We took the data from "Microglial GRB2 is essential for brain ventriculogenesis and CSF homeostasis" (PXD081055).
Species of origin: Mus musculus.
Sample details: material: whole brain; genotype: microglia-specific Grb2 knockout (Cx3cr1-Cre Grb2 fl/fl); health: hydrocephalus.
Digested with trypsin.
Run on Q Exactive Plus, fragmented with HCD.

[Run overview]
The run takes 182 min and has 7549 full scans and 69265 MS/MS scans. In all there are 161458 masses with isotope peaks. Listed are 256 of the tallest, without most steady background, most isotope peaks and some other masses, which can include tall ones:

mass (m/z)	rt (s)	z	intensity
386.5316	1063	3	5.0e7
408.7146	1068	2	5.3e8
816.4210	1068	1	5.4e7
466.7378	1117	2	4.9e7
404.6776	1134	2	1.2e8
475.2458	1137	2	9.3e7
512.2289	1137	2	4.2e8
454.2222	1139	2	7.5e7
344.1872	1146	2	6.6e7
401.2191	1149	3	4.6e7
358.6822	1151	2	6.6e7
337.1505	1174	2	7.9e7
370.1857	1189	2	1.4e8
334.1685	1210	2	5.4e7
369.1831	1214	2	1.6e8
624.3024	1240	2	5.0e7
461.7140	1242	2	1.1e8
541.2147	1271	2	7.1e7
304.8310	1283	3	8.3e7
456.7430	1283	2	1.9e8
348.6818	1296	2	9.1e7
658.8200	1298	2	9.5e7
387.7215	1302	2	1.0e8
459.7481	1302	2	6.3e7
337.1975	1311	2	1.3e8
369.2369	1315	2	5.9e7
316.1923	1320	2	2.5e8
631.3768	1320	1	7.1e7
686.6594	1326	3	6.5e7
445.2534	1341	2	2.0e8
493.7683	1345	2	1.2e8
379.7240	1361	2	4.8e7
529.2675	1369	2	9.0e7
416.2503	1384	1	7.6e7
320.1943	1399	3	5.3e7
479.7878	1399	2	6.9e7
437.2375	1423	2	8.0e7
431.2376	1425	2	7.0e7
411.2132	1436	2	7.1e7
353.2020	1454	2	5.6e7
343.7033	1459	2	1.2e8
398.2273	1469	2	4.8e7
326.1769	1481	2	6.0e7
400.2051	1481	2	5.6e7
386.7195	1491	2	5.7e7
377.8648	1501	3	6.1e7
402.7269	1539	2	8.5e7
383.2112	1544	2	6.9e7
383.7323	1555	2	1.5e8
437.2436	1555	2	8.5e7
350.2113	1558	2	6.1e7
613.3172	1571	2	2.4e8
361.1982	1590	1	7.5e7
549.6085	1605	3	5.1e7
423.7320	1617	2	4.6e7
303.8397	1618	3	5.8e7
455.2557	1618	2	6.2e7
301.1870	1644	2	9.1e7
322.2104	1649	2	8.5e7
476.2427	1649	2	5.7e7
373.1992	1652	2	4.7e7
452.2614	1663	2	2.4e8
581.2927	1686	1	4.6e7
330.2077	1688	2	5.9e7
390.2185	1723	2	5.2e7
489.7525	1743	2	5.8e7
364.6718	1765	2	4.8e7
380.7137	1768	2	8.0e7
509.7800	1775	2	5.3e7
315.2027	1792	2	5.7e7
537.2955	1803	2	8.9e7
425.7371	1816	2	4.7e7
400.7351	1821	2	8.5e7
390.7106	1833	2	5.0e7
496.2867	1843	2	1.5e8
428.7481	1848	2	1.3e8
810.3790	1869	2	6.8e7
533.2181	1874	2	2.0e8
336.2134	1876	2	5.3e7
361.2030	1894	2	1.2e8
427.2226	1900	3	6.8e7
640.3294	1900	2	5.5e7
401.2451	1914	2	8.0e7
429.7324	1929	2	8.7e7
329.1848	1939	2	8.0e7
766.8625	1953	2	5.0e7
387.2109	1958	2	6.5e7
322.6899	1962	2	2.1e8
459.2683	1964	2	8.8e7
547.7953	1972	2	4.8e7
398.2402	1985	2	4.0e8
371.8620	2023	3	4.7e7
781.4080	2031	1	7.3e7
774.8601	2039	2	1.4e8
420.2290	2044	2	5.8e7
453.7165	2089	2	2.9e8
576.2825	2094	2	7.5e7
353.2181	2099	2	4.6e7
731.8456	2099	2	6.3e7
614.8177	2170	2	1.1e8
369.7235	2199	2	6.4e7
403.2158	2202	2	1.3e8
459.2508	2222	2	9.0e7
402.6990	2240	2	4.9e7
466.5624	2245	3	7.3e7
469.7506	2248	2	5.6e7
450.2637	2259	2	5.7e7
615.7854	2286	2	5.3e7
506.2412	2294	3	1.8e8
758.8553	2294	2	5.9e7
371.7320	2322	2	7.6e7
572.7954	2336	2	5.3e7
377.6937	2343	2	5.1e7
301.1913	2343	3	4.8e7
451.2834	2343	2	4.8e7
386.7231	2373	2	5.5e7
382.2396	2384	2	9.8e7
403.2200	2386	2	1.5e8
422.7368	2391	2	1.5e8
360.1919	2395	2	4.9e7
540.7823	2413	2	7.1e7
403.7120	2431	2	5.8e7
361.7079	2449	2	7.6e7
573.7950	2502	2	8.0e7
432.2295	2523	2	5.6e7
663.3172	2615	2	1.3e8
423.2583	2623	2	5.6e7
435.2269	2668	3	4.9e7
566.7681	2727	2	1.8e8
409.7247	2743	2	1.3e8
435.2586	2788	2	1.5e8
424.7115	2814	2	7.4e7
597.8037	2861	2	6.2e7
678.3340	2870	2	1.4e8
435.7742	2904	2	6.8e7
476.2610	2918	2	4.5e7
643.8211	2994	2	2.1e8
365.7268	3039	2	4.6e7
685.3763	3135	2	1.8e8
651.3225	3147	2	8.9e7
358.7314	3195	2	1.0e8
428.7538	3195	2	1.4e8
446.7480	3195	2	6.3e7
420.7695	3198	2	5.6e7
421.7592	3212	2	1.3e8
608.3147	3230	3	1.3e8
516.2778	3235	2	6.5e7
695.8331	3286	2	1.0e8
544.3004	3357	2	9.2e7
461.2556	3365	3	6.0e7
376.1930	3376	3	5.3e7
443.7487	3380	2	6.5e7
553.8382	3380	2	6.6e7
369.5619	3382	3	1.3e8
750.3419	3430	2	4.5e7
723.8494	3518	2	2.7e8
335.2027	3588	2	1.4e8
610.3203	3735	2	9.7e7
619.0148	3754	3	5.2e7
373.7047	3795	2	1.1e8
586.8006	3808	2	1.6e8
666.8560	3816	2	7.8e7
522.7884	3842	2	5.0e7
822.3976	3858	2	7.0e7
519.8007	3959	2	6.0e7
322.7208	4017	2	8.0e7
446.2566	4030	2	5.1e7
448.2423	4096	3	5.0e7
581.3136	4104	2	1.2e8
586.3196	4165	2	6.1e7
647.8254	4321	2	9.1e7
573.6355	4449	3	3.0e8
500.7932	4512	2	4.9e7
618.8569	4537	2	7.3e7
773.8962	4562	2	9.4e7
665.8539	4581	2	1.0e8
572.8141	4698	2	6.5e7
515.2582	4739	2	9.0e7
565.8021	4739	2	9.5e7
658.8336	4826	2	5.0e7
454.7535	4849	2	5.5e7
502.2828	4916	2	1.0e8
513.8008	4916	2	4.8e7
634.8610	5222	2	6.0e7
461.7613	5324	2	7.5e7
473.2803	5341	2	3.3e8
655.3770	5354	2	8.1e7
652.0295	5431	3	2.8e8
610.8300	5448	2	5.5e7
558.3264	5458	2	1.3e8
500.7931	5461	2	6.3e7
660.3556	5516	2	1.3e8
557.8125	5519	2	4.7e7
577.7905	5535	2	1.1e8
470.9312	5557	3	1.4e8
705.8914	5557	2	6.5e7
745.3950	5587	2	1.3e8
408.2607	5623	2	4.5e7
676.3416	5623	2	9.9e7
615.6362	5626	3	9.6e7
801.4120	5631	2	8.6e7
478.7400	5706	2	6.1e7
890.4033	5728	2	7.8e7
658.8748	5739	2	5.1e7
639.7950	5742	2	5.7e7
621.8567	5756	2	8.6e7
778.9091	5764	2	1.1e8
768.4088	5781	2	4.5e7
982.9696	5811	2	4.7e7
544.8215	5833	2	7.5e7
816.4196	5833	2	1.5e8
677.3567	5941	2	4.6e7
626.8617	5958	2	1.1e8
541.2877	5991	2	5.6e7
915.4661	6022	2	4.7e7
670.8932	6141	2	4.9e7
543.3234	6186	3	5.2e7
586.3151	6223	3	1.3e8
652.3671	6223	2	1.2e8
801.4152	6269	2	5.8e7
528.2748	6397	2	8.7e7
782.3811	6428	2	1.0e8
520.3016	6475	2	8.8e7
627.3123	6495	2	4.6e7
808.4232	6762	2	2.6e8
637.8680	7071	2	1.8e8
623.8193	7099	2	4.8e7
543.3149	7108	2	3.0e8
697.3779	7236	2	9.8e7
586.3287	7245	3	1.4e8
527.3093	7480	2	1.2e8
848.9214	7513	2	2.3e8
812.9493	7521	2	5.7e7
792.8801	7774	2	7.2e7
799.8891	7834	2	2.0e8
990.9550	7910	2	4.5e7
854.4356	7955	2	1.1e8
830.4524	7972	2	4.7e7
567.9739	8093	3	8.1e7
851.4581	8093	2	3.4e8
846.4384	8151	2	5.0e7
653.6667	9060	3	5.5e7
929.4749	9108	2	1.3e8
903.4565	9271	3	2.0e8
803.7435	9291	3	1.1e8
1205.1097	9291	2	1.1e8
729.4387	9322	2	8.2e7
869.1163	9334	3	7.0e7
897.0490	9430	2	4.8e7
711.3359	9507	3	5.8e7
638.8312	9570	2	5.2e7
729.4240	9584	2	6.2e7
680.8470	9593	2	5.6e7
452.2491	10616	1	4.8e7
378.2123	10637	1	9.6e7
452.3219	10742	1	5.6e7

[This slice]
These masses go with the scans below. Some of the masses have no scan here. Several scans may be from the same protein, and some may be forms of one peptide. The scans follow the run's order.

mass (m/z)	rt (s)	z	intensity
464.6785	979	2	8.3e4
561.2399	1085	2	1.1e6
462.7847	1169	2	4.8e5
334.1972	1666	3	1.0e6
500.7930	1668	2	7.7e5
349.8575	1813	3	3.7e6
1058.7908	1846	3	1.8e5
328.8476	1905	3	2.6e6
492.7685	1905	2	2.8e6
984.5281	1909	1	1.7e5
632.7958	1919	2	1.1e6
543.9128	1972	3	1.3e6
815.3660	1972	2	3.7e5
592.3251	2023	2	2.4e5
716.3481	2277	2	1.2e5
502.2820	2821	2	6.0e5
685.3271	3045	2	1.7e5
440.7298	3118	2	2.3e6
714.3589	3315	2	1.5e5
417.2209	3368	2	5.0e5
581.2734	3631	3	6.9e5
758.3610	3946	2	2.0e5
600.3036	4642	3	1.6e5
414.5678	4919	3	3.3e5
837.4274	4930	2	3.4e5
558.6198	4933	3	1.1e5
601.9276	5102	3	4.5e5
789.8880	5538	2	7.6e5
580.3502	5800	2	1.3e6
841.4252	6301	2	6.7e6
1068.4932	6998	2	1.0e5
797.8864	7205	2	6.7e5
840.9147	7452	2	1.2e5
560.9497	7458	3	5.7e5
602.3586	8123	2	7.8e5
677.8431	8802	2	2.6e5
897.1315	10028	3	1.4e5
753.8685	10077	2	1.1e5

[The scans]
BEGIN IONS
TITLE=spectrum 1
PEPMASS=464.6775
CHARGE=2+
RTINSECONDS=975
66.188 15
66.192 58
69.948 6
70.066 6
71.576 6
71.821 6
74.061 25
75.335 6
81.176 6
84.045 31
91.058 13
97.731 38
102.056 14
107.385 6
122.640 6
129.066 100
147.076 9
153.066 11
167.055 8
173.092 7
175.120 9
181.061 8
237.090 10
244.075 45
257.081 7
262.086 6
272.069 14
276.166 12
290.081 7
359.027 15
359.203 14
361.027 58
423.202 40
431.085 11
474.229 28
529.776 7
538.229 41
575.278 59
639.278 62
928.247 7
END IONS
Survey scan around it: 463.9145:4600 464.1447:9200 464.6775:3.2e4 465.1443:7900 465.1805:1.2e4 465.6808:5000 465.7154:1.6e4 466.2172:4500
Peak annotations:
y1: 175.120
y2: 276.166
y3: 423.202
y4: 538.229
y5: 639.278
b2: 290.081
y3-CH4SO: 359.203
y4-CH4SO: 474.229
y5-CH4SO: 575.278
b2-H2O: 272.069
a1: 102.056
a2: 262.086
imm(T): 74.061
imm(E-H2O): 84.045
First choice: EC(cam)TDM(ox)TR [99%]

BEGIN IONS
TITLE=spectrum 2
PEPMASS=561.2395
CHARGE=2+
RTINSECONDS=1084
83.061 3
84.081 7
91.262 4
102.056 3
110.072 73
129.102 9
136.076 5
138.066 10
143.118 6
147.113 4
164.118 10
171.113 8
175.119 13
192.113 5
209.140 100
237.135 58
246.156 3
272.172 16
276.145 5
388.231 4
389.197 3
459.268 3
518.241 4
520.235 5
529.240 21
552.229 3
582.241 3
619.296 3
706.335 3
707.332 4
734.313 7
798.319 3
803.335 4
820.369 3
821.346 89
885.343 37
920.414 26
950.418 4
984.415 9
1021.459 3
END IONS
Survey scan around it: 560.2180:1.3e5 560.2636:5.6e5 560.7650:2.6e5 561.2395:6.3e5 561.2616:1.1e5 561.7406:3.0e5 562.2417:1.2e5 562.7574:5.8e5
Peak annotations:
y1: 175.119
y4: 582.241
y6: 798.319
y7: 885.343
y8: 984.415
b2: 237.135
y3-CH4SO: 389.197
y4-CH4SO: 518.241
y6-CH4SO: 734.313
y7-CH4SO: 821.346
y8-CH4SO: 920.414
a2: 209.140
prec-CH4SO 2+: 529.240
prec-H2O 2+: 552.229
imm(E): 102.056
imm(H): 110.072
First choice: HVSSEEM(ox)MR [55%]; alternatively HVSSEEMM(ox)R [40%]

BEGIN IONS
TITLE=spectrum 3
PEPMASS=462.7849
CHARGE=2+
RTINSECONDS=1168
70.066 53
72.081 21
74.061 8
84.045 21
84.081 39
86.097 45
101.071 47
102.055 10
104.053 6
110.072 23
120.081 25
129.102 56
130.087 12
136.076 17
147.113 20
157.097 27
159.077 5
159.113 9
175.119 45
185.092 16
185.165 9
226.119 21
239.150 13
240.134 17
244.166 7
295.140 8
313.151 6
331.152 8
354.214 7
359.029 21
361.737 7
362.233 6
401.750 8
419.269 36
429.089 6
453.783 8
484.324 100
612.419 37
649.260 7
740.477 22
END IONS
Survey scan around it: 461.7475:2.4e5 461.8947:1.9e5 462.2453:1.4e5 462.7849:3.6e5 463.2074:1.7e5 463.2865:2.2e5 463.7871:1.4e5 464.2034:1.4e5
Peak annotations:
y1: 175.119
y4: 484.324
y5: 612.419
y6: 740.477
y7 2+: 419.269
b2: 185.092
b3: 313.151
y6-NH3 2+: 362.233
b3-H2O: 295.140
a2: 157.097
prec-H2O 2+: 453.783
int(PQ): 226.119
int(PQK): 354.214
imm(P): 70.066
imm(V): 72.081
imm(Q-NH3): 84.045
imm(K-NH3): 84.081
imm(L/I): 86.097
imm(Q): 101.071
First choice: SPQKPIVR [99%]

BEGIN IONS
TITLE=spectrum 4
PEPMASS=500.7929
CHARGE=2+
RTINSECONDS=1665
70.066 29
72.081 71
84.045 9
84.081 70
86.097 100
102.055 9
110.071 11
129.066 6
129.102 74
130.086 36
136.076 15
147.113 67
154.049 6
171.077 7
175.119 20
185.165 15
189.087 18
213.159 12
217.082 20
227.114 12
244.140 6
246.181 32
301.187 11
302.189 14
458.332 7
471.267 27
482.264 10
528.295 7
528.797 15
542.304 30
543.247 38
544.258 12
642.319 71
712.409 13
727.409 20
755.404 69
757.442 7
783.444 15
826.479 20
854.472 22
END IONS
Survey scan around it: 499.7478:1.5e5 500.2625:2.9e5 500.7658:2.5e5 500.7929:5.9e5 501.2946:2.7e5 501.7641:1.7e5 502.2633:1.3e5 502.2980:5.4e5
Peak annotations:
y1: 147.113
y2: 246.181
y4: 458.332
y7: 757.442
b2: 244.140
b5: 543.247
b6: 642.319
b7: 755.404
b8: 854.472
y1-H2O: 129.102
y1-NH3: 130.086
b2-NH3: 227.114
a7: 727.409
a8: 826.479
int(VI-CO): 185.165
int(VI): 213.159
imm(P): 70.066
imm(V): 72.081
imm(K-NH3): 84.081
imm(L/I): 86.097
First choice: SRPSDVIVK [98%]
Apparently also in the isolation window: SEAGLAGAPAR (2+), giving y1 175.119, b2 217.082, y5 471.267, y6 542.304, y8 712.409, y9 783.444

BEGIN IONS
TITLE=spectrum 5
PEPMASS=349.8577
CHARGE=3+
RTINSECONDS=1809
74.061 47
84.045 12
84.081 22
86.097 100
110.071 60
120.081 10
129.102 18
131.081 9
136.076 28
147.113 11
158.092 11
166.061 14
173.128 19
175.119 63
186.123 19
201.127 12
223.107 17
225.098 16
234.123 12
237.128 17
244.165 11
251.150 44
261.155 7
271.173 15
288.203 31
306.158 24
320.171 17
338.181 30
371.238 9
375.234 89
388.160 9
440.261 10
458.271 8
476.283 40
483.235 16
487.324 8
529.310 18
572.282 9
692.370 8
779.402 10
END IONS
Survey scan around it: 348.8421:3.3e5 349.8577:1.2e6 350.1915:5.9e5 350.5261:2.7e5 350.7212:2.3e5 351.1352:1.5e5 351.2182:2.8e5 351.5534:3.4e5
Peak annotations:
y1: 175.119
y2: 288.203
y3: 375.234
y4: 476.283
b2: 251.150
b3: 338.181
b5: 572.282
y1-NH3: 158.092
y2-NH3: 271.173
y4-H2O: 458.271
y5-H2O: 529.310
y6-H2O: 692.370
y7-H2O: 779.402
b3-H2O: 320.171
b4-H2O: 483.235
int(HS): 225.098
int(HSY): 388.160
imm(T): 74.061
imm(L/I): 86.097
imm(H): 110.071
imm(Y): 136.076
First choice: LHSYATSIR [99%]

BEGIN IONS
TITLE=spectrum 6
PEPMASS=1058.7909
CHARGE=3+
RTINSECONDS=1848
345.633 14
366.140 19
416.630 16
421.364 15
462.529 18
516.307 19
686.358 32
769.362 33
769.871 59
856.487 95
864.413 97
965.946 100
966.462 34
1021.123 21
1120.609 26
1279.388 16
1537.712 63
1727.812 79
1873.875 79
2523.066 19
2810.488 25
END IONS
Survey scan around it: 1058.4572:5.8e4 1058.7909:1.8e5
Peak annotations: no ion series assigned
First choice: no confident match

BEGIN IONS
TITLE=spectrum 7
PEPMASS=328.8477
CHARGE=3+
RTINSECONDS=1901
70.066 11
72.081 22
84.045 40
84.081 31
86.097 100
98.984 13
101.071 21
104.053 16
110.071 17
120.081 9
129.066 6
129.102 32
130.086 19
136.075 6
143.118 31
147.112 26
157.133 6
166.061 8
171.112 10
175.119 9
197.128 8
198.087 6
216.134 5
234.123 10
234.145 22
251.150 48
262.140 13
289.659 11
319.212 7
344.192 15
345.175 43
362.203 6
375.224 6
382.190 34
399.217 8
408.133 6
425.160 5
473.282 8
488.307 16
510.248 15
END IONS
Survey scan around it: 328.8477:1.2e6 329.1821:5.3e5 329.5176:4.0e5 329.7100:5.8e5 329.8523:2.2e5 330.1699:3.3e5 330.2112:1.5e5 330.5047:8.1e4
Peak annotations:
y1: 147.112
y2: 234.145
y3: 362.203
b2: 251.150
b3: 382.190
b4: 510.248
y1-H2O: 129.102
y1-NH3: 130.086
y2-H2O: 216.134
y3-H2O: 344.192
y3-NH3: 345.175
imm(Q-NH3): 84.045
imm(K-NH3): 84.081
imm(L/I): 86.097
imm(Q): 101.071
imm(M): 104.053
imm(H): 110.071
First choice: LHMQLQSK [99%]

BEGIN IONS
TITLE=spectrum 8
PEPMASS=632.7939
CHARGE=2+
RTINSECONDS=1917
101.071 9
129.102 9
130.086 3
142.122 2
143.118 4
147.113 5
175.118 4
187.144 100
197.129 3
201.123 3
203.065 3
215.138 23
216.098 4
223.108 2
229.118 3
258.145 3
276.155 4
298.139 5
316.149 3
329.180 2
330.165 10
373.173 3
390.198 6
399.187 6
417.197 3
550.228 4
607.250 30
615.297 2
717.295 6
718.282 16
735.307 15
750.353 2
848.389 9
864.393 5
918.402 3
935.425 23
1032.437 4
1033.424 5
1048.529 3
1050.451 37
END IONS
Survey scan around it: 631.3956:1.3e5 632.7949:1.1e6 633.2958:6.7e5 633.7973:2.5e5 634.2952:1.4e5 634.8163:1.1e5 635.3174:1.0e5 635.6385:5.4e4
Peak annotations:
y1: 147.113
y2: 276.155
y3: 390.198
y4: 550.228
y5: 607.250
y6: 735.307
y7: 848.389
y8: 935.425
y9: 1050.451
b2: 215.138
b3: 330.165
b4: 417.197
y1-H2O: 129.102
y1-NH3: 130.086
y2-H2O: 258.145
y3-NH3: 373.173
y6-H2O: 717.295
y6-NH3: 718.282
y8-NH3: 918.402
y9-H2O: 1032.437
y9-NH3: 1033.424
b2-H2O: 197.129
b4-H2O: 399.187
a2: 187.144
int(SL): 201.123
int(DS): 203.065
int(LD): 229.118
int(LDS-H2O): 298.139
int(LDS): 316.149
int(SLQ): 329.180
imm(Q): 101.071
First choice: TLDSLQGC(cam)NEK [99%]

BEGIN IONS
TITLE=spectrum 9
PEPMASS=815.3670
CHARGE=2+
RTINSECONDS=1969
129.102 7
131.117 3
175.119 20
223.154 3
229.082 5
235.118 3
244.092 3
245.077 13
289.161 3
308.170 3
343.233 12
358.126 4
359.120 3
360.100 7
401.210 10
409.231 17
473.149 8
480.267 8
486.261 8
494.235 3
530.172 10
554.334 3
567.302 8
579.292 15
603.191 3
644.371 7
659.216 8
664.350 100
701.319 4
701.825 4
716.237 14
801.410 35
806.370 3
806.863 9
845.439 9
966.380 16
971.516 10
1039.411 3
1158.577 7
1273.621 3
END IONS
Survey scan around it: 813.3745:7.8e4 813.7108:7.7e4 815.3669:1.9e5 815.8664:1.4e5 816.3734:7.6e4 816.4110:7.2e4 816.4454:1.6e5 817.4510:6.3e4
Peak annotations:
y1: 175.119
y3: 409.231
y4: 480.267
y5: 567.302
y6: 664.350
y7: 801.410
y7 2+: 401.210
y9: 971.516
y9 2+: 486.261
y11 2+: 579.292
b2: 229.082
b3: 358.126
b4: 473.149
b5: 530.172
b6: 659.216
b7: 716.237
b9: 966.380
int(HP): 235.118
int(GEG): 244.092
int(DE): 245.077
int(GIH): 308.170
int(DGEG): 359.120
int(DED): 360.100
First choice: (ac)-ADEDGEGIHPSAPHR [99%]

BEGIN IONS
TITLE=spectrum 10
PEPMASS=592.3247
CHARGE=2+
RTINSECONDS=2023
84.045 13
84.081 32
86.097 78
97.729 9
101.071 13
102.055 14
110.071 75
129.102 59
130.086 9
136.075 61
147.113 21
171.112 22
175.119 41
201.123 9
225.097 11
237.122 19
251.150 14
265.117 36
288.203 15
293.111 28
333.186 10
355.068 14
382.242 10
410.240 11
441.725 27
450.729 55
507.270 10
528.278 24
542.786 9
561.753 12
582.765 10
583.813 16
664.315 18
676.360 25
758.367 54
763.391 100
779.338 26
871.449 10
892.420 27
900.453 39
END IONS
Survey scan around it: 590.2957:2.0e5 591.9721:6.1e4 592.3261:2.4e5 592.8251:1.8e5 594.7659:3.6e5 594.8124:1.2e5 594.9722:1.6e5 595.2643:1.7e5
Peak annotations:
y1: 175.119
y3: 333.186
y6: 676.360
y7: 763.391
y8: 900.453
y8 2+: 450.729
y9 2+: 507.270
y10 2+: 542.786
b2: 171.112
y8-H2O 2+: 441.725
prec-NH3 2+: 583.813
int(HS): 225.097
int(IH): 251.150
imm(E-H2O): 84.045
imm(L/I): 86.097
imm(E): 102.055
imm(H): 110.071
First choice: VAIHSTLESAR [99%]

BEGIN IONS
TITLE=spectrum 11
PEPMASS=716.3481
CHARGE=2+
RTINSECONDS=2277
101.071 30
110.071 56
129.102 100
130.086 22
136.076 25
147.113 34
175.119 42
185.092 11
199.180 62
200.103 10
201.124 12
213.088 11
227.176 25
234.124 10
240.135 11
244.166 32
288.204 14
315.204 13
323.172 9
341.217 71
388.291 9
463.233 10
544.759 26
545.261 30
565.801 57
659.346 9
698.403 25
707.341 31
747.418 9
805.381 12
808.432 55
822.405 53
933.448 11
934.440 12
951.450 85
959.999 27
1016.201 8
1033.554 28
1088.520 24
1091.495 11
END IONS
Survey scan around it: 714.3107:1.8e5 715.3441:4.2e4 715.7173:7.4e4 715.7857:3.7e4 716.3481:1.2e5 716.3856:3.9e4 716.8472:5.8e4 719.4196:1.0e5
Peak annotations:
y1: 175.119
y2: 288.204
y5: 659.346
y6: 822.405
y7: 951.450
y8: 1088.520
y8 2+: 544.759
y6-NH3: 805.381
y7-H2O: 933.448
y7-NH3: 934.440
b2-H2O: 213.088
b4-H2O: 463.233
prec-H2O 2+: 707.341
imm(Q): 101.071
imm(H): 110.071
imm(Y): 136.076
y8 2+ isotope: 545.261
First choice: ETLHEYNQELR [99%]

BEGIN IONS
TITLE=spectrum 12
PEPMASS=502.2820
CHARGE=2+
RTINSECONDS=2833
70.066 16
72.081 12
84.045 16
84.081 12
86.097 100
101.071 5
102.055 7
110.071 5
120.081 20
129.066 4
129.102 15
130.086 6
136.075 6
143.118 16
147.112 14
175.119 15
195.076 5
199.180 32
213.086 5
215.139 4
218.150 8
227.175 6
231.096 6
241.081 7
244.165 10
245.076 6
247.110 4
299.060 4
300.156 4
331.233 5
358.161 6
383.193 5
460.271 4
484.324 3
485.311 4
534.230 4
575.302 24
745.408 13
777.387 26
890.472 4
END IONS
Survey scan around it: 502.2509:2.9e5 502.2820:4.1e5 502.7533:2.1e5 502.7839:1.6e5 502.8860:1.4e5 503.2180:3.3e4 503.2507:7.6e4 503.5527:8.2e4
Peak annotations:
y1: 147.112
y2: 244.165
y7: 777.387
y8: 890.472
b2: 227.175
y1-H2O: 129.102
y1-NH3: 130.086
a2: 199.180
imm(P): 70.066
imm(Q-NH3): 84.045
imm(K-NH3): 84.081
imm(L/I): 86.097
imm(Q): 101.071
imm(F): 120.081
First choice: IISGQNFPK [98%]

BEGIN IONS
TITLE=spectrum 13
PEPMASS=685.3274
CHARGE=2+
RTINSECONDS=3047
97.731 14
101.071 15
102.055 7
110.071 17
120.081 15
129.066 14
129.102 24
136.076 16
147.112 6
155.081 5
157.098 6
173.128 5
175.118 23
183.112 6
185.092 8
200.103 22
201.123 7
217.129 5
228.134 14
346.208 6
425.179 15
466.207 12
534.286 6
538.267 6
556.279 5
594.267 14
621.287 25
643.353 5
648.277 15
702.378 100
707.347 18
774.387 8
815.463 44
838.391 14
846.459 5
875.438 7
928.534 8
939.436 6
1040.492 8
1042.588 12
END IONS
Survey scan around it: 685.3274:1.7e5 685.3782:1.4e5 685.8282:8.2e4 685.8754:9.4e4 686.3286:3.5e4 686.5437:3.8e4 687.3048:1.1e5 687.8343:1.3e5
Peak annotations:
y1: 175.118
y4: 466.207
y5: 594.267
y6: 707.347
y7: 838.391
y8: 939.436
y9: 1040.492
b2: 201.123
y6-CH4SO: 643.353
y7-CH4SO: 774.387
y8-CH4SO: 875.438
b2-H2O: 183.112
a2: 173.128
imm(Q): 101.071
imm(E): 102.055
First choice: ISETTMLQSGM(ox)R [99%]

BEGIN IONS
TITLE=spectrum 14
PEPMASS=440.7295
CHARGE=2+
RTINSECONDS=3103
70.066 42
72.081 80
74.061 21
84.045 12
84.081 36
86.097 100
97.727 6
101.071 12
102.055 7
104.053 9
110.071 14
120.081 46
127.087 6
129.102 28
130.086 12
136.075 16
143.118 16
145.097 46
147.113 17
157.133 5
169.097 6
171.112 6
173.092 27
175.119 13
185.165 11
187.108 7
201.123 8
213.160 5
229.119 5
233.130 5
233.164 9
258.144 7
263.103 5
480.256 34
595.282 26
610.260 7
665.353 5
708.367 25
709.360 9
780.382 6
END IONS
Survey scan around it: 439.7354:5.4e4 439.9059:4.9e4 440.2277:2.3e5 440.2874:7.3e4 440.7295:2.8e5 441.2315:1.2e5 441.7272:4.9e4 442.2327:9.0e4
Peak annotations:
y1: 175.119
y4: 480.256
y5: 595.282
y6: 708.367
b2: 173.092
a1: 74.061
a2: 145.097
int(LD-CO): 201.123
int(LD): 229.119
imm(L/I): 86.097
imm(F): 120.081
First choice: TALDTFGR [99%]

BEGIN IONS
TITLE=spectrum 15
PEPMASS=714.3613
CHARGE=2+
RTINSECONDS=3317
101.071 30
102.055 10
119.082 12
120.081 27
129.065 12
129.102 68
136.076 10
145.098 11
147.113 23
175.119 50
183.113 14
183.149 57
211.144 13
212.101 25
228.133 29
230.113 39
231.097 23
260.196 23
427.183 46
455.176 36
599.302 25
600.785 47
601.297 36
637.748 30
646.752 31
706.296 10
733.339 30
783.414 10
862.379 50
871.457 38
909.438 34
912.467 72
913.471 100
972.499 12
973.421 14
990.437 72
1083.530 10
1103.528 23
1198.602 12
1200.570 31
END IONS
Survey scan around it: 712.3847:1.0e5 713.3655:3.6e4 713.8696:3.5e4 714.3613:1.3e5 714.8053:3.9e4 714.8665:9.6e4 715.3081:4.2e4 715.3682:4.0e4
Peak annotations:
y1: 175.119
y6: 733.339
y7: 862.379
y8: 990.437
y9: 1103.528
y10: 1200.570
y10 2+: 600.785
b2: 228.133
y8-NH3: 973.421
imm(Q): 101.071
imm(E): 102.055
First choice: LNPLQENC(cam)NAVR [90%]

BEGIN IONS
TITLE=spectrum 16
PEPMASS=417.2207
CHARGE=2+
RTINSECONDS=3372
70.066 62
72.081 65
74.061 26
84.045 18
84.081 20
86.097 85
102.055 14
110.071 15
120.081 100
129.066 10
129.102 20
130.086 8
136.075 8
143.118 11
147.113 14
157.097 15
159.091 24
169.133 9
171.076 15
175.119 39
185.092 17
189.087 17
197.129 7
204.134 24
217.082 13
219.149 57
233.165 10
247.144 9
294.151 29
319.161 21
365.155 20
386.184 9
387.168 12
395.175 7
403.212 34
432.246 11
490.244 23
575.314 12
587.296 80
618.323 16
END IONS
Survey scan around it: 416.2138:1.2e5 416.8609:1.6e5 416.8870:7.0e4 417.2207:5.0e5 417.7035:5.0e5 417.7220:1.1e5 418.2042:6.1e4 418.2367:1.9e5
Peak annotations:
y1: 175.119
y3: 403.212
y4: 490.244
y5: 587.296
y5 2+: 294.151
b2: 247.144
y3-NH3: 386.184
a2: 219.149
int(PS-CO): 157.097
int(PS): 185.092
imm(P): 70.066
imm(V): 72.081
imm(F): 120.081
First choice: VFPSPMR [95%]

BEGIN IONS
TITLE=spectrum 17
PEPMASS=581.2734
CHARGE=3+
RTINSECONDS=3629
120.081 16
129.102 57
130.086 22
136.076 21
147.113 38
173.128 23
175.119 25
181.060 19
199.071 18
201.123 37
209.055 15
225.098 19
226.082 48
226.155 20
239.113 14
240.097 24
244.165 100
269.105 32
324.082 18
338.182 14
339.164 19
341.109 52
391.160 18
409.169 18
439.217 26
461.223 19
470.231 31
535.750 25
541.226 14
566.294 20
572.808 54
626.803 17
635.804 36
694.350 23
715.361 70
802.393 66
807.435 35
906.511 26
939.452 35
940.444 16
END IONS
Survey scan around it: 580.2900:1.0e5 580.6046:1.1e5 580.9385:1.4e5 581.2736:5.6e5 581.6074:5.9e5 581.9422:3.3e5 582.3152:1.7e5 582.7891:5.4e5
Peak annotations:
y1: 147.113
y2: 244.165
y7: 715.361
y8: 802.393
y9: 939.452
y9 2+: 470.231
y10 2+: 535.750
y12 2+: 635.804
y1-H2O: 129.102
y1-NH3: 130.086
y2-H2O: 226.155
y9-H2O 2+: 461.223
y12-H2O 2+: 626.803
b2-H2O: 226.082
b3-H2O: 341.109
b5-H2O: 541.226
int(LS-CO): 173.128
int(LS): 201.123
int(HS): 225.098
int(MH): 269.105
First choice: ENDLSIMHSPSASEPK [90%]

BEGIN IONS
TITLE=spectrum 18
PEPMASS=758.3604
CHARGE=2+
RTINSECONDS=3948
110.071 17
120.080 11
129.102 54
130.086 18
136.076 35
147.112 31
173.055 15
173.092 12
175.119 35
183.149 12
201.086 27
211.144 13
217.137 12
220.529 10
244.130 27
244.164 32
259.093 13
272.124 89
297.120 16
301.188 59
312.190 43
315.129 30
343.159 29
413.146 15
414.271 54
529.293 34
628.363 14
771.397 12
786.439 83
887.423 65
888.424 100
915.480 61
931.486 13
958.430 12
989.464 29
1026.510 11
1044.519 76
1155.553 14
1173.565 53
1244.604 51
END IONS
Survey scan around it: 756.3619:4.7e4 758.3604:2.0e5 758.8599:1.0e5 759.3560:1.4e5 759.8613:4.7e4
Peak annotations:
y1: 147.112
y2: 244.164
y3: 301.188
y4: 414.271
y5: 529.293
y6: 628.363
y8: 786.439
y9: 915.480
y10: 1044.519
y11: 1173.565
y12: 1244.604
b2: 173.055
b3: 272.124
b4: 343.159
y1-H2O: 129.102
y1-NH3: 130.086
y10-H2O: 1026.510
y11-H2O: 1155.553
a3: 244.130
int(AE-CO): 173.092
int(AE): 201.086
int(EE): 259.093
First choice: DGVAEEEGTVDLGPK [99%]

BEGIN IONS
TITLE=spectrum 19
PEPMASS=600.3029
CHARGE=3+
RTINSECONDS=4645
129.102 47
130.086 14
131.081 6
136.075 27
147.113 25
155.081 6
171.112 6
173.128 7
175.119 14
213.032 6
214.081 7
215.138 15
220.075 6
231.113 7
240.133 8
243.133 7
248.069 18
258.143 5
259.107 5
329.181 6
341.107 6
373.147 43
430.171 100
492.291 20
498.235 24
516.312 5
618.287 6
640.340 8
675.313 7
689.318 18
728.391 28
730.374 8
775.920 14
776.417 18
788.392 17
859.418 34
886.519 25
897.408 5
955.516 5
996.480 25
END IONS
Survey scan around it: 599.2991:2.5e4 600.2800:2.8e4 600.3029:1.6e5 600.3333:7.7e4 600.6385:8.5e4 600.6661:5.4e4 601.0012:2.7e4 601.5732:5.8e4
Peak annotations: no ion series assigned
First choice: unidentified

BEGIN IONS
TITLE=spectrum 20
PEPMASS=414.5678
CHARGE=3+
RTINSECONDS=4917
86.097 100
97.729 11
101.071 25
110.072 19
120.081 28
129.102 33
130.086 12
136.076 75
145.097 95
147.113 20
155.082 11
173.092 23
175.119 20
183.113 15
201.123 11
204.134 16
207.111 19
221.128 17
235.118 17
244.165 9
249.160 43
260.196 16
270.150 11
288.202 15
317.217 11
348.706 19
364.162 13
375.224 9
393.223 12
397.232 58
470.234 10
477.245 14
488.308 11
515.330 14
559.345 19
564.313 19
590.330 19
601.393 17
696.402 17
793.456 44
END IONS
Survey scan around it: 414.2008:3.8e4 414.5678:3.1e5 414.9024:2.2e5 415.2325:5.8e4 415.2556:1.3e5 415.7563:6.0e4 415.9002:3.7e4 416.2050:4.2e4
Peak annotations:
y1: 147.113
y2: 204.134
y3: 317.217
y5: 559.345
y6: 696.402
y6 2+: 348.706
y7: 793.456
y7 2+: 397.232
b2: 173.092
y1-H2O: 129.102
y1-NH3: 130.086
b2-H2O: 155.082
a2: 145.097
int(PH): 235.118
int(PHE): 364.162
int(LPHE): 477.245
int(PHELL): 590.330
imm(L/I): 86.097
imm(H): 110.072
imm(Y): 136.076
First choice: TAYLPHELLGK [99%]

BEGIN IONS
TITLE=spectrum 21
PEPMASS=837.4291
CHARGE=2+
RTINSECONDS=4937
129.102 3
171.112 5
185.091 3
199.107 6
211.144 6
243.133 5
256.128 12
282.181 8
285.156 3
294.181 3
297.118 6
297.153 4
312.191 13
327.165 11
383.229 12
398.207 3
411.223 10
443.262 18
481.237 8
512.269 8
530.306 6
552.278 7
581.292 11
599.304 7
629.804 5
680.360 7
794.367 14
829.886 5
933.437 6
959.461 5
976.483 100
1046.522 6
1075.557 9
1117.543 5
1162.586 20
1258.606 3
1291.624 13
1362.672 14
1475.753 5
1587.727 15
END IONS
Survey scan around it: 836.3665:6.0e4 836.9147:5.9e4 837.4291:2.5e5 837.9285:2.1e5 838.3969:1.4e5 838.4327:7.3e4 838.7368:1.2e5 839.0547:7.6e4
Peak annotations:
y5: 530.306
y9: 976.483
y10: 1075.557
y11: 1162.586
y12: 1291.624
y13: 1362.672
y14: 1475.753
b2: 199.107
b3: 312.191
b4: 383.229
b5: 512.269
b6: 599.304
y9-NH3: 959.461
b3-H2O: 294.181
b6-H2O: 581.292
b7-H2O: 680.360
a2: 171.112
int(PL): 211.144
int(PLA): 282.181
int(VAN): 285.156
int(PLAE): 411.223
First choice: TPLAESVPYGEAVANR [90%]

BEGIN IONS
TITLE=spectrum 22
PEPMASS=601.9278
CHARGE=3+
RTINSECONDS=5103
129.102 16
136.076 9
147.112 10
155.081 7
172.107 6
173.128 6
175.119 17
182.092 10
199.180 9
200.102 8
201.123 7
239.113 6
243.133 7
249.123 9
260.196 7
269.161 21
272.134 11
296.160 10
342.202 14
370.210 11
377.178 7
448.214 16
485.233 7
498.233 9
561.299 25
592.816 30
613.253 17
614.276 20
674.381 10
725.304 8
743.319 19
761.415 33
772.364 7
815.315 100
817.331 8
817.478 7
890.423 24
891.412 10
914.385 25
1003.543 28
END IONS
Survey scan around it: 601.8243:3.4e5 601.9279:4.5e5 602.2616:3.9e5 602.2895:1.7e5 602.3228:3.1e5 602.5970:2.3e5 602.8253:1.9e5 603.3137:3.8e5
Peak annotations:
y2: 269.161
y3: 370.210
y4: 485.233
y5: 614.276
y6: 743.319
b2: 272.134
b4: 498.233
b5: 613.253
b7: 815.315
b8: 914.385
y6-H2O: 725.304
int(TH): 239.113
First choice: RDPEDSDVFEEDTHL [99%]
Apparently also in the isolation window: QALESILASDR (2+), giving y1 175.119, b2 200.102, y3 377.178, y4 448.214, y5 561.299, y6 674.381, y7 761.415, y9 1003.543

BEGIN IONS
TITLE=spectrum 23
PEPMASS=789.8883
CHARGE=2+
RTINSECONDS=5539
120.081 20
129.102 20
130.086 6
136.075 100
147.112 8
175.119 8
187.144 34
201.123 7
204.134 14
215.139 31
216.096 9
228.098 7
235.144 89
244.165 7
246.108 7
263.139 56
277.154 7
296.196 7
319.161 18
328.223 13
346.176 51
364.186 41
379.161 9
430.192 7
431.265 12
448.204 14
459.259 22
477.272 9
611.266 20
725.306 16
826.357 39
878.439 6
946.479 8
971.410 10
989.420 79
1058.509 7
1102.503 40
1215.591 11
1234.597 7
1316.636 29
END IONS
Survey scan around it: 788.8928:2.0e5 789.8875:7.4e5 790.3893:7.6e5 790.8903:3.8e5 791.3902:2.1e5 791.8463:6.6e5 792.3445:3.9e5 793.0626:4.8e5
Peak annotations:
y1: 147.112
y2: 244.165
y11: 1234.597
b3: 246.108
y1-H2O: 129.102
y1-NH3: 130.086
y12-NH3: 1316.636
b3-H2O: 228.098
imm(F): 120.081
First choice: TGSVLENGVSDFEPK [90%]

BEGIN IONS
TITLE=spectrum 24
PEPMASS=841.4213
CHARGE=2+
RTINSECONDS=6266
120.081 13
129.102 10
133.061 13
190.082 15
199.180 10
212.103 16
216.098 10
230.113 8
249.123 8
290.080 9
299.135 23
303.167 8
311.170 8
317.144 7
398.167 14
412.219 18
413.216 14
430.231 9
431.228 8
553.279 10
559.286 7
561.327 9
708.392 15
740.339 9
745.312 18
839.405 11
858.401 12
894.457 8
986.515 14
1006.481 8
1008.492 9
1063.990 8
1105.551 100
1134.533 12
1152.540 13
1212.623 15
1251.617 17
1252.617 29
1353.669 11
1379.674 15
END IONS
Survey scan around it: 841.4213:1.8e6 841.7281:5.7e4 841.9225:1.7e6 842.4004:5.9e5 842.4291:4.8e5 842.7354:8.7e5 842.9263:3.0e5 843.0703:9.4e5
Peak annotations:
y5: 561.327
y6: 708.392
y7 2+: 412.219
y8: 894.457
y9: 1008.492
y10: 1105.551
y10 2+: 553.279
y11: 1252.617
y12: 1353.669
b4: 430.231
y1-H2O: 129.102
b3-H2O: 311.170
b5-H2O: 559.286
int(PN): 212.103
int(SQ): 216.098
int(QT): 230.113
int(TF): 249.123
int(SQT-H2O): 299.135
int(SQT): 317.144
int(PNAD): 398.167
imm(F): 120.081
First choice: LSQTFPNADFAEITK [99%]

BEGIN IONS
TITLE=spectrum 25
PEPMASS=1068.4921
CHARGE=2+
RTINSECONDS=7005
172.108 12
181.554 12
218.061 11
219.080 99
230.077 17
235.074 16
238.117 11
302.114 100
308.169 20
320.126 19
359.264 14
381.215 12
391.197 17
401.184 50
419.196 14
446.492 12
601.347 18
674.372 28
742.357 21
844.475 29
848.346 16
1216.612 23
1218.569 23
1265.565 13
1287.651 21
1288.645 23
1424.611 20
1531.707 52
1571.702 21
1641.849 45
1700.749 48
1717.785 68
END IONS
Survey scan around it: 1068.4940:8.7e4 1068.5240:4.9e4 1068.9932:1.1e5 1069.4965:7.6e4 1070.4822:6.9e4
Peak annotations:
y3: 359.264
y6: 674.372
y8: 844.475
y11: 1216.612
y12: 1287.651
y14: 1531.707
y15: 1717.785
b2: 219.080
b3: 320.126
b4: 419.196
y15-NH3: 1700.749
b3-H2O: 302.114
b4-H2O: 401.184
y12 isotope: 1288.645
First choice: M(ox)ATVWDEAEQDGIGEEVLK [99%]

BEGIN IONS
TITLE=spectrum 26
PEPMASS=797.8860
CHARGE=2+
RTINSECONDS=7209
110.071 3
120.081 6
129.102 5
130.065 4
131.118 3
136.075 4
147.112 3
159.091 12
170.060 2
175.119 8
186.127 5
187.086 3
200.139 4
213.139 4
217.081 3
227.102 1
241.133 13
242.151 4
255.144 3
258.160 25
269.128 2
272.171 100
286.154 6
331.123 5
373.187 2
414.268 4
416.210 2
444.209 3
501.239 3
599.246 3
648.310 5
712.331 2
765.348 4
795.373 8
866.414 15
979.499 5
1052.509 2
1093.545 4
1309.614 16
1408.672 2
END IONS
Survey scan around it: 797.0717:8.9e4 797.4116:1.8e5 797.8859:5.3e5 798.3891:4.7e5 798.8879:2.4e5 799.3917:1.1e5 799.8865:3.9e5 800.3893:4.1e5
Peak annotations:
y1: 175.119
y2: 272.171
y5: 501.239
y6: 648.310
y7: 795.373
y8: 866.414
y9: 979.499
y10: 1093.545
y12: 1309.614
y13: 1408.672
b2: 286.154
b3: 373.187
y2-NH3: 255.144
b5-NH3: 599.246
b6-NH3: 712.331
a2: 258.160
int(SE): 217.081
int(SEN): 331.123
int(SENI): 444.209
imm(F): 120.081
imm(W): 159.091
First choice: WVSENIAFFGGDPR [99%]

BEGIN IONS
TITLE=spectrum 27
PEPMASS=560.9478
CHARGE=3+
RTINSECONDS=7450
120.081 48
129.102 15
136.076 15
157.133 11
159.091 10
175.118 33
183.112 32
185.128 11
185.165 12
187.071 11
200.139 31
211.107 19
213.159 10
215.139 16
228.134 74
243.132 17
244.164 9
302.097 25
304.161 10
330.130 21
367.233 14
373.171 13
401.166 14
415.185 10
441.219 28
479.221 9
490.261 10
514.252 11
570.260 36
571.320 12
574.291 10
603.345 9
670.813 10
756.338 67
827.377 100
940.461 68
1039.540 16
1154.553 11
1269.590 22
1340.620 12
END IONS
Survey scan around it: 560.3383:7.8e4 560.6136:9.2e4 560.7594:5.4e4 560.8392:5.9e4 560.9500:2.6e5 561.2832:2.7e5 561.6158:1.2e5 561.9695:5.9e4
Peak annotations:
y1: 175.118
y2: 304.161
y3: 441.219
y4: 570.260
y5: 756.338
y6: 827.377
y7: 940.461
y9: 1154.553
y10: 1269.590
y11: 1340.620
y11 2+: 670.813
b2: 228.134
b2-NH3: 211.107
a2: 200.139
int(LA-CO): 157.133
int(LA): 185.128
int(VL-CO): 185.165
int(AD): 187.071
int(VL): 213.159
int(ADD): 302.097
int(DDV): 330.130
int(ADDV): 401.166
imm(W): 159.091
First choice: INLADDVLAWEHER [99%]

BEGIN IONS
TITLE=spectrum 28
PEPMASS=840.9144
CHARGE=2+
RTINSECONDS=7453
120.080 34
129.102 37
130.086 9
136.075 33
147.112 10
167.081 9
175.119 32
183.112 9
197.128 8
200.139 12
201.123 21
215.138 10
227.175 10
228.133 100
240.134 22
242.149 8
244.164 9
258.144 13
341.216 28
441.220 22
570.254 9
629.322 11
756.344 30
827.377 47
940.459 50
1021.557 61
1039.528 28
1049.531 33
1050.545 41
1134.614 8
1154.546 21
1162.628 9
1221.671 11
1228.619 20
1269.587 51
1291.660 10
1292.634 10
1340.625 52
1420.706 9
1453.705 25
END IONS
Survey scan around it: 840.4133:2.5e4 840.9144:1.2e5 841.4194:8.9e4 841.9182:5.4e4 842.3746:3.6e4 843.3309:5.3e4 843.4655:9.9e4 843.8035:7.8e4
Same neutral mass as scan 27, in a different charge state and at about the same time. The peaks in common include that scan's y3, y4, y5, y6, y7, y9, y10 and y11.
Peak annotations:
y1: 175.119
y3: 441.220
y4: 570.254
y5: 756.344
y6: 827.377
y7: 940.459
y8: 1039.528
y9: 1154.546
y10: 1269.587
y11: 1340.625
y12: 1453.705
b2: 228.133
b3: 341.216
a2: 200.139
First choice: INLADDVLAWEHER [90%]

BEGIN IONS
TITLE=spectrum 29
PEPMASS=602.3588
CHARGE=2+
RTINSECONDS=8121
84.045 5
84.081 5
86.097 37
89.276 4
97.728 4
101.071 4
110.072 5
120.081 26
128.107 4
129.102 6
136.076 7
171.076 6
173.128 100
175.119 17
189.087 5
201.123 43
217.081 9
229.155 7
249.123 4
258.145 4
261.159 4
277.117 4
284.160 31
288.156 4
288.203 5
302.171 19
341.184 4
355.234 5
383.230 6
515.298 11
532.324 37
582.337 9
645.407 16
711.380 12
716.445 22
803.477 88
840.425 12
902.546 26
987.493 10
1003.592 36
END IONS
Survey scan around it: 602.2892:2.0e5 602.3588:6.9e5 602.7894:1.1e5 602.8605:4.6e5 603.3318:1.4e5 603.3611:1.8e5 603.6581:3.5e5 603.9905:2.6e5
Peak annotations:
y1: 175.119
y2: 288.203
y4: 532.324
y5: 645.407
y6: 716.445
y7: 803.477
y8: 902.546
y9: 1003.592
b2: 201.123
b3: 302.171
y4-NH3: 515.298
b3-H2O: 284.160
b4-H2O: 383.230
a2: 173.128
int(VSA): 258.145
int(FL): 261.159
int(TVS): 288.156
imm(L/I): 86.097
imm(F): 120.081
First choice: SITVSALPFLR [99%]

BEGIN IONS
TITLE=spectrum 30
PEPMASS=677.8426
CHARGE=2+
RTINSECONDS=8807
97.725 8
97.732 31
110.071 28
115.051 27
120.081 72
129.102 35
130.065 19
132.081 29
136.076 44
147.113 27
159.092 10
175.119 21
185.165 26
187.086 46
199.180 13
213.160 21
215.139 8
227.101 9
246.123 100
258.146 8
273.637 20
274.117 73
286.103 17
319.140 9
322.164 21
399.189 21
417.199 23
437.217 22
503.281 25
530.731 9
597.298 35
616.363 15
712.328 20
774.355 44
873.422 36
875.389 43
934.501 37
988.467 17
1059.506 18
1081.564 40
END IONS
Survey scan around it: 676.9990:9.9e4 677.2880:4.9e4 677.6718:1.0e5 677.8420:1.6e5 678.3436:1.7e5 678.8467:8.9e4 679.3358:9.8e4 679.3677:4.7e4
Peak annotations:
y1: 147.113
y4: 503.281
y5: 616.363
y8: 934.501
y9: 1081.564
b2: 274.117
y1-H2O: 129.102
y2-H2O: 258.146
a2: 246.123
int(FGN): 319.140
imm(F): 120.081
imm(W): 159.092
First choice: SWFGNFINLEK [99%]

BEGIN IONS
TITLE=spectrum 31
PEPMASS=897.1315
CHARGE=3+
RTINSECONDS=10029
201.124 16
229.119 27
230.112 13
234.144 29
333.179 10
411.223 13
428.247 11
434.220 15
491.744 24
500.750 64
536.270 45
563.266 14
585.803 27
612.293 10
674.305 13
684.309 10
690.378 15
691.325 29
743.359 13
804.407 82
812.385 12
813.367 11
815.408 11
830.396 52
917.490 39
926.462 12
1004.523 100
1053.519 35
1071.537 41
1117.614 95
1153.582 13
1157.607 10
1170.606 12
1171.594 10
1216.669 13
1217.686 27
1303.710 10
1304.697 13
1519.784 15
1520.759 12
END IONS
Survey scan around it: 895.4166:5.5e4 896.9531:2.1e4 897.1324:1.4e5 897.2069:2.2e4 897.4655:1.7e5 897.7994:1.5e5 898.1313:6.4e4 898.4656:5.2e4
Peak annotations:
y2: 234.144
y4: 434.220
y5: 563.266
y6: 691.325
y7: 804.407
y8: 917.490
y9: 1004.523
y10: 1117.614
y11: 1216.669
y12: 1303.710
y14: 1519.784
b2: 230.112
b4: 428.247
b8: 830.396
b11: 1071.537
b12: 1170.606
y6-NH3: 674.305
b4-NH3: 411.223
b6-H2O: 612.293
b7-NH3: 684.309
b8-H2O: 812.385
b8-NH3: 813.367
b11-H2O: 1053.519
b12-NH3: 1153.582
int(TV): 201.124
int(VE): 229.119
First choice: QTVVSDAELGAVESSVISLLQEAESK [99%]

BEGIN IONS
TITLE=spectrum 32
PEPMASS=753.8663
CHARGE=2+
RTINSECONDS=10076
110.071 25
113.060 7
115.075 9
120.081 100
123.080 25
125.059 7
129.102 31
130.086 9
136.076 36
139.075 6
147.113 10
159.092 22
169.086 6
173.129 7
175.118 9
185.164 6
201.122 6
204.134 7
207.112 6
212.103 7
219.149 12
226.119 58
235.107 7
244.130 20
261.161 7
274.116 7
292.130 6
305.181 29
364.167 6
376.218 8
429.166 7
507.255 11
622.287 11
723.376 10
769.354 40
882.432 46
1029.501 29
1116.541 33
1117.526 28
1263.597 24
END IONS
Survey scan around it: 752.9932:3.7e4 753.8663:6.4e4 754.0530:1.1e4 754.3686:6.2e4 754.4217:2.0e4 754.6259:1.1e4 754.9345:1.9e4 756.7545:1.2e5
Peak annotations:
y1: 147.113
y2: 204.134
y3: 305.181
y4: 376.218
y5: 507.255
y6: 622.287
y7: 769.354
y8: 882.432
y9: 1029.501
y10: 1116.541
y11: 1263.597
b3: 244.130
y1-H2O: 129.102
y1-NH3: 130.086
b3-H2O: 226.119
int(FS-CO): 207.112
int(FS): 235.107
int(FL): 261.161
imm(F): 120.081
First choice: GSVFSFLFDMATGK [99%]

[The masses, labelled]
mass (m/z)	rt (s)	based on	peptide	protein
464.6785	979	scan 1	EC(cam)TDM(ox)TR	a variant or close relative of Tceal5
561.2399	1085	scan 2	HVSSEEM(ox)MR (site uncertain)	Tceal5 (or a close relative)
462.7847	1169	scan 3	SPQKPIVR	Braf
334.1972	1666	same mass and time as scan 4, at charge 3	SRPSDVIVK	Astn1
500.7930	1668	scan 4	SRPSDVIVK	Astn1
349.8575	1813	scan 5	LHSYATSIR	Idh3g
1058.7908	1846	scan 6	unassigned	-
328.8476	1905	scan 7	LHMQLQSK	Napb
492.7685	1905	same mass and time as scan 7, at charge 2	LHMQLQSK	Napb
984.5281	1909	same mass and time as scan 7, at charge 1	LHMQLQSK	Napb
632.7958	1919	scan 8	TLDSLQGC(cam)NEK	Astn1
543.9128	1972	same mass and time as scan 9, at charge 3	(ac)-ADEDGEGIHPSAPHR	Snx27
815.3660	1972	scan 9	(ac)-ADEDGEGIHPSAPHR	Snx27
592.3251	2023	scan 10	VAIHSTLESAR	Tenm1
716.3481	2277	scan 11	ETLHEYNQELR	Tenm1
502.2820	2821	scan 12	IISGQNFPK	Plcl2 (or a close relative)
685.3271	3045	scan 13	ISETTMLQSGM(ox)R	Afdn
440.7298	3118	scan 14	TALDTFGR	Hsd17b4
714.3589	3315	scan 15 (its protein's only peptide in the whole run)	LNPLQENC(cam)NAVR	Entrep2 (rests on one peptide)
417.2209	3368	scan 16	VFPSPMR	Plcl2
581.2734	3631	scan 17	ENDLSIMHSPSASEPK	Astn1
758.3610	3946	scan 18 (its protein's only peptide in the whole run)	DGVAEEEGTVDLGPK	Ppfia4 (rests on one peptide)
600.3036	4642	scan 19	unassigned	-
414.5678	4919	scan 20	TAYLPHELLGK	Dap3
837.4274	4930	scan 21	TPLAESVPYGEAVANR	Ppp1r21
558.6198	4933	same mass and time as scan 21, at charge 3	TPLAESVPYGEAVANR	Ppp1r21
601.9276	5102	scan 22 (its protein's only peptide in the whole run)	RDPEDSDVFEEDTHL	Podxl2 (rests on one peptide)
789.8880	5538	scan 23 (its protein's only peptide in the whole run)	TGSVLENGVSDFEPK	Spats2 (rests on one peptide)
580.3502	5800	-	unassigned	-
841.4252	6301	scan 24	LSQTFPNADFAEITK	Alb
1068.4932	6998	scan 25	M(ox)ATVWDEAEQDGIGEEVLK	Psmc3
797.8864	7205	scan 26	WVSENIAFFGGDPR	Nlgn3
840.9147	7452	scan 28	INLADDVLAWEHER	Ncln
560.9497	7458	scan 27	INLADDVLAWEHER	Ncln
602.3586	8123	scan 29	SITVSALPFLR	Astn1
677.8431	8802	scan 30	SWFGNFINLEK	Brsk2
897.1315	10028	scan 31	QTVVSDAELGAVESSVISLLQEAESK	Wdr11
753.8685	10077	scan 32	GSVFSFLFDMATGK	Wdr13

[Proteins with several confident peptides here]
- Scans 1 and 2: 2 peptides of Transcription elongation factor A protein-like 5 (Tceal5, Q8CCT4) or of its close relatives.
- Scans 4, 8, 17 and 29: 4 peptides of Astrotactin-1 (Astn1, Q61137). These scans cover residues 39-65, 271-281 and 1142-1150 of its 1302 residues.
- Scans 10 and 11: 2 peptides of Teneurin-1 (Tenm1, Q9WTS4). These scans cover residues 44-54 and 1425-1435 of its 2731 residues.
- Scans 12 and 16: 2 peptides of Inactive phospholipase C-like protein 2 (Plcl2, Q8K394). These scans cover residues 676-682 and 761-769 of its 1128 residues. 1 of the peptides could also come from a close relative.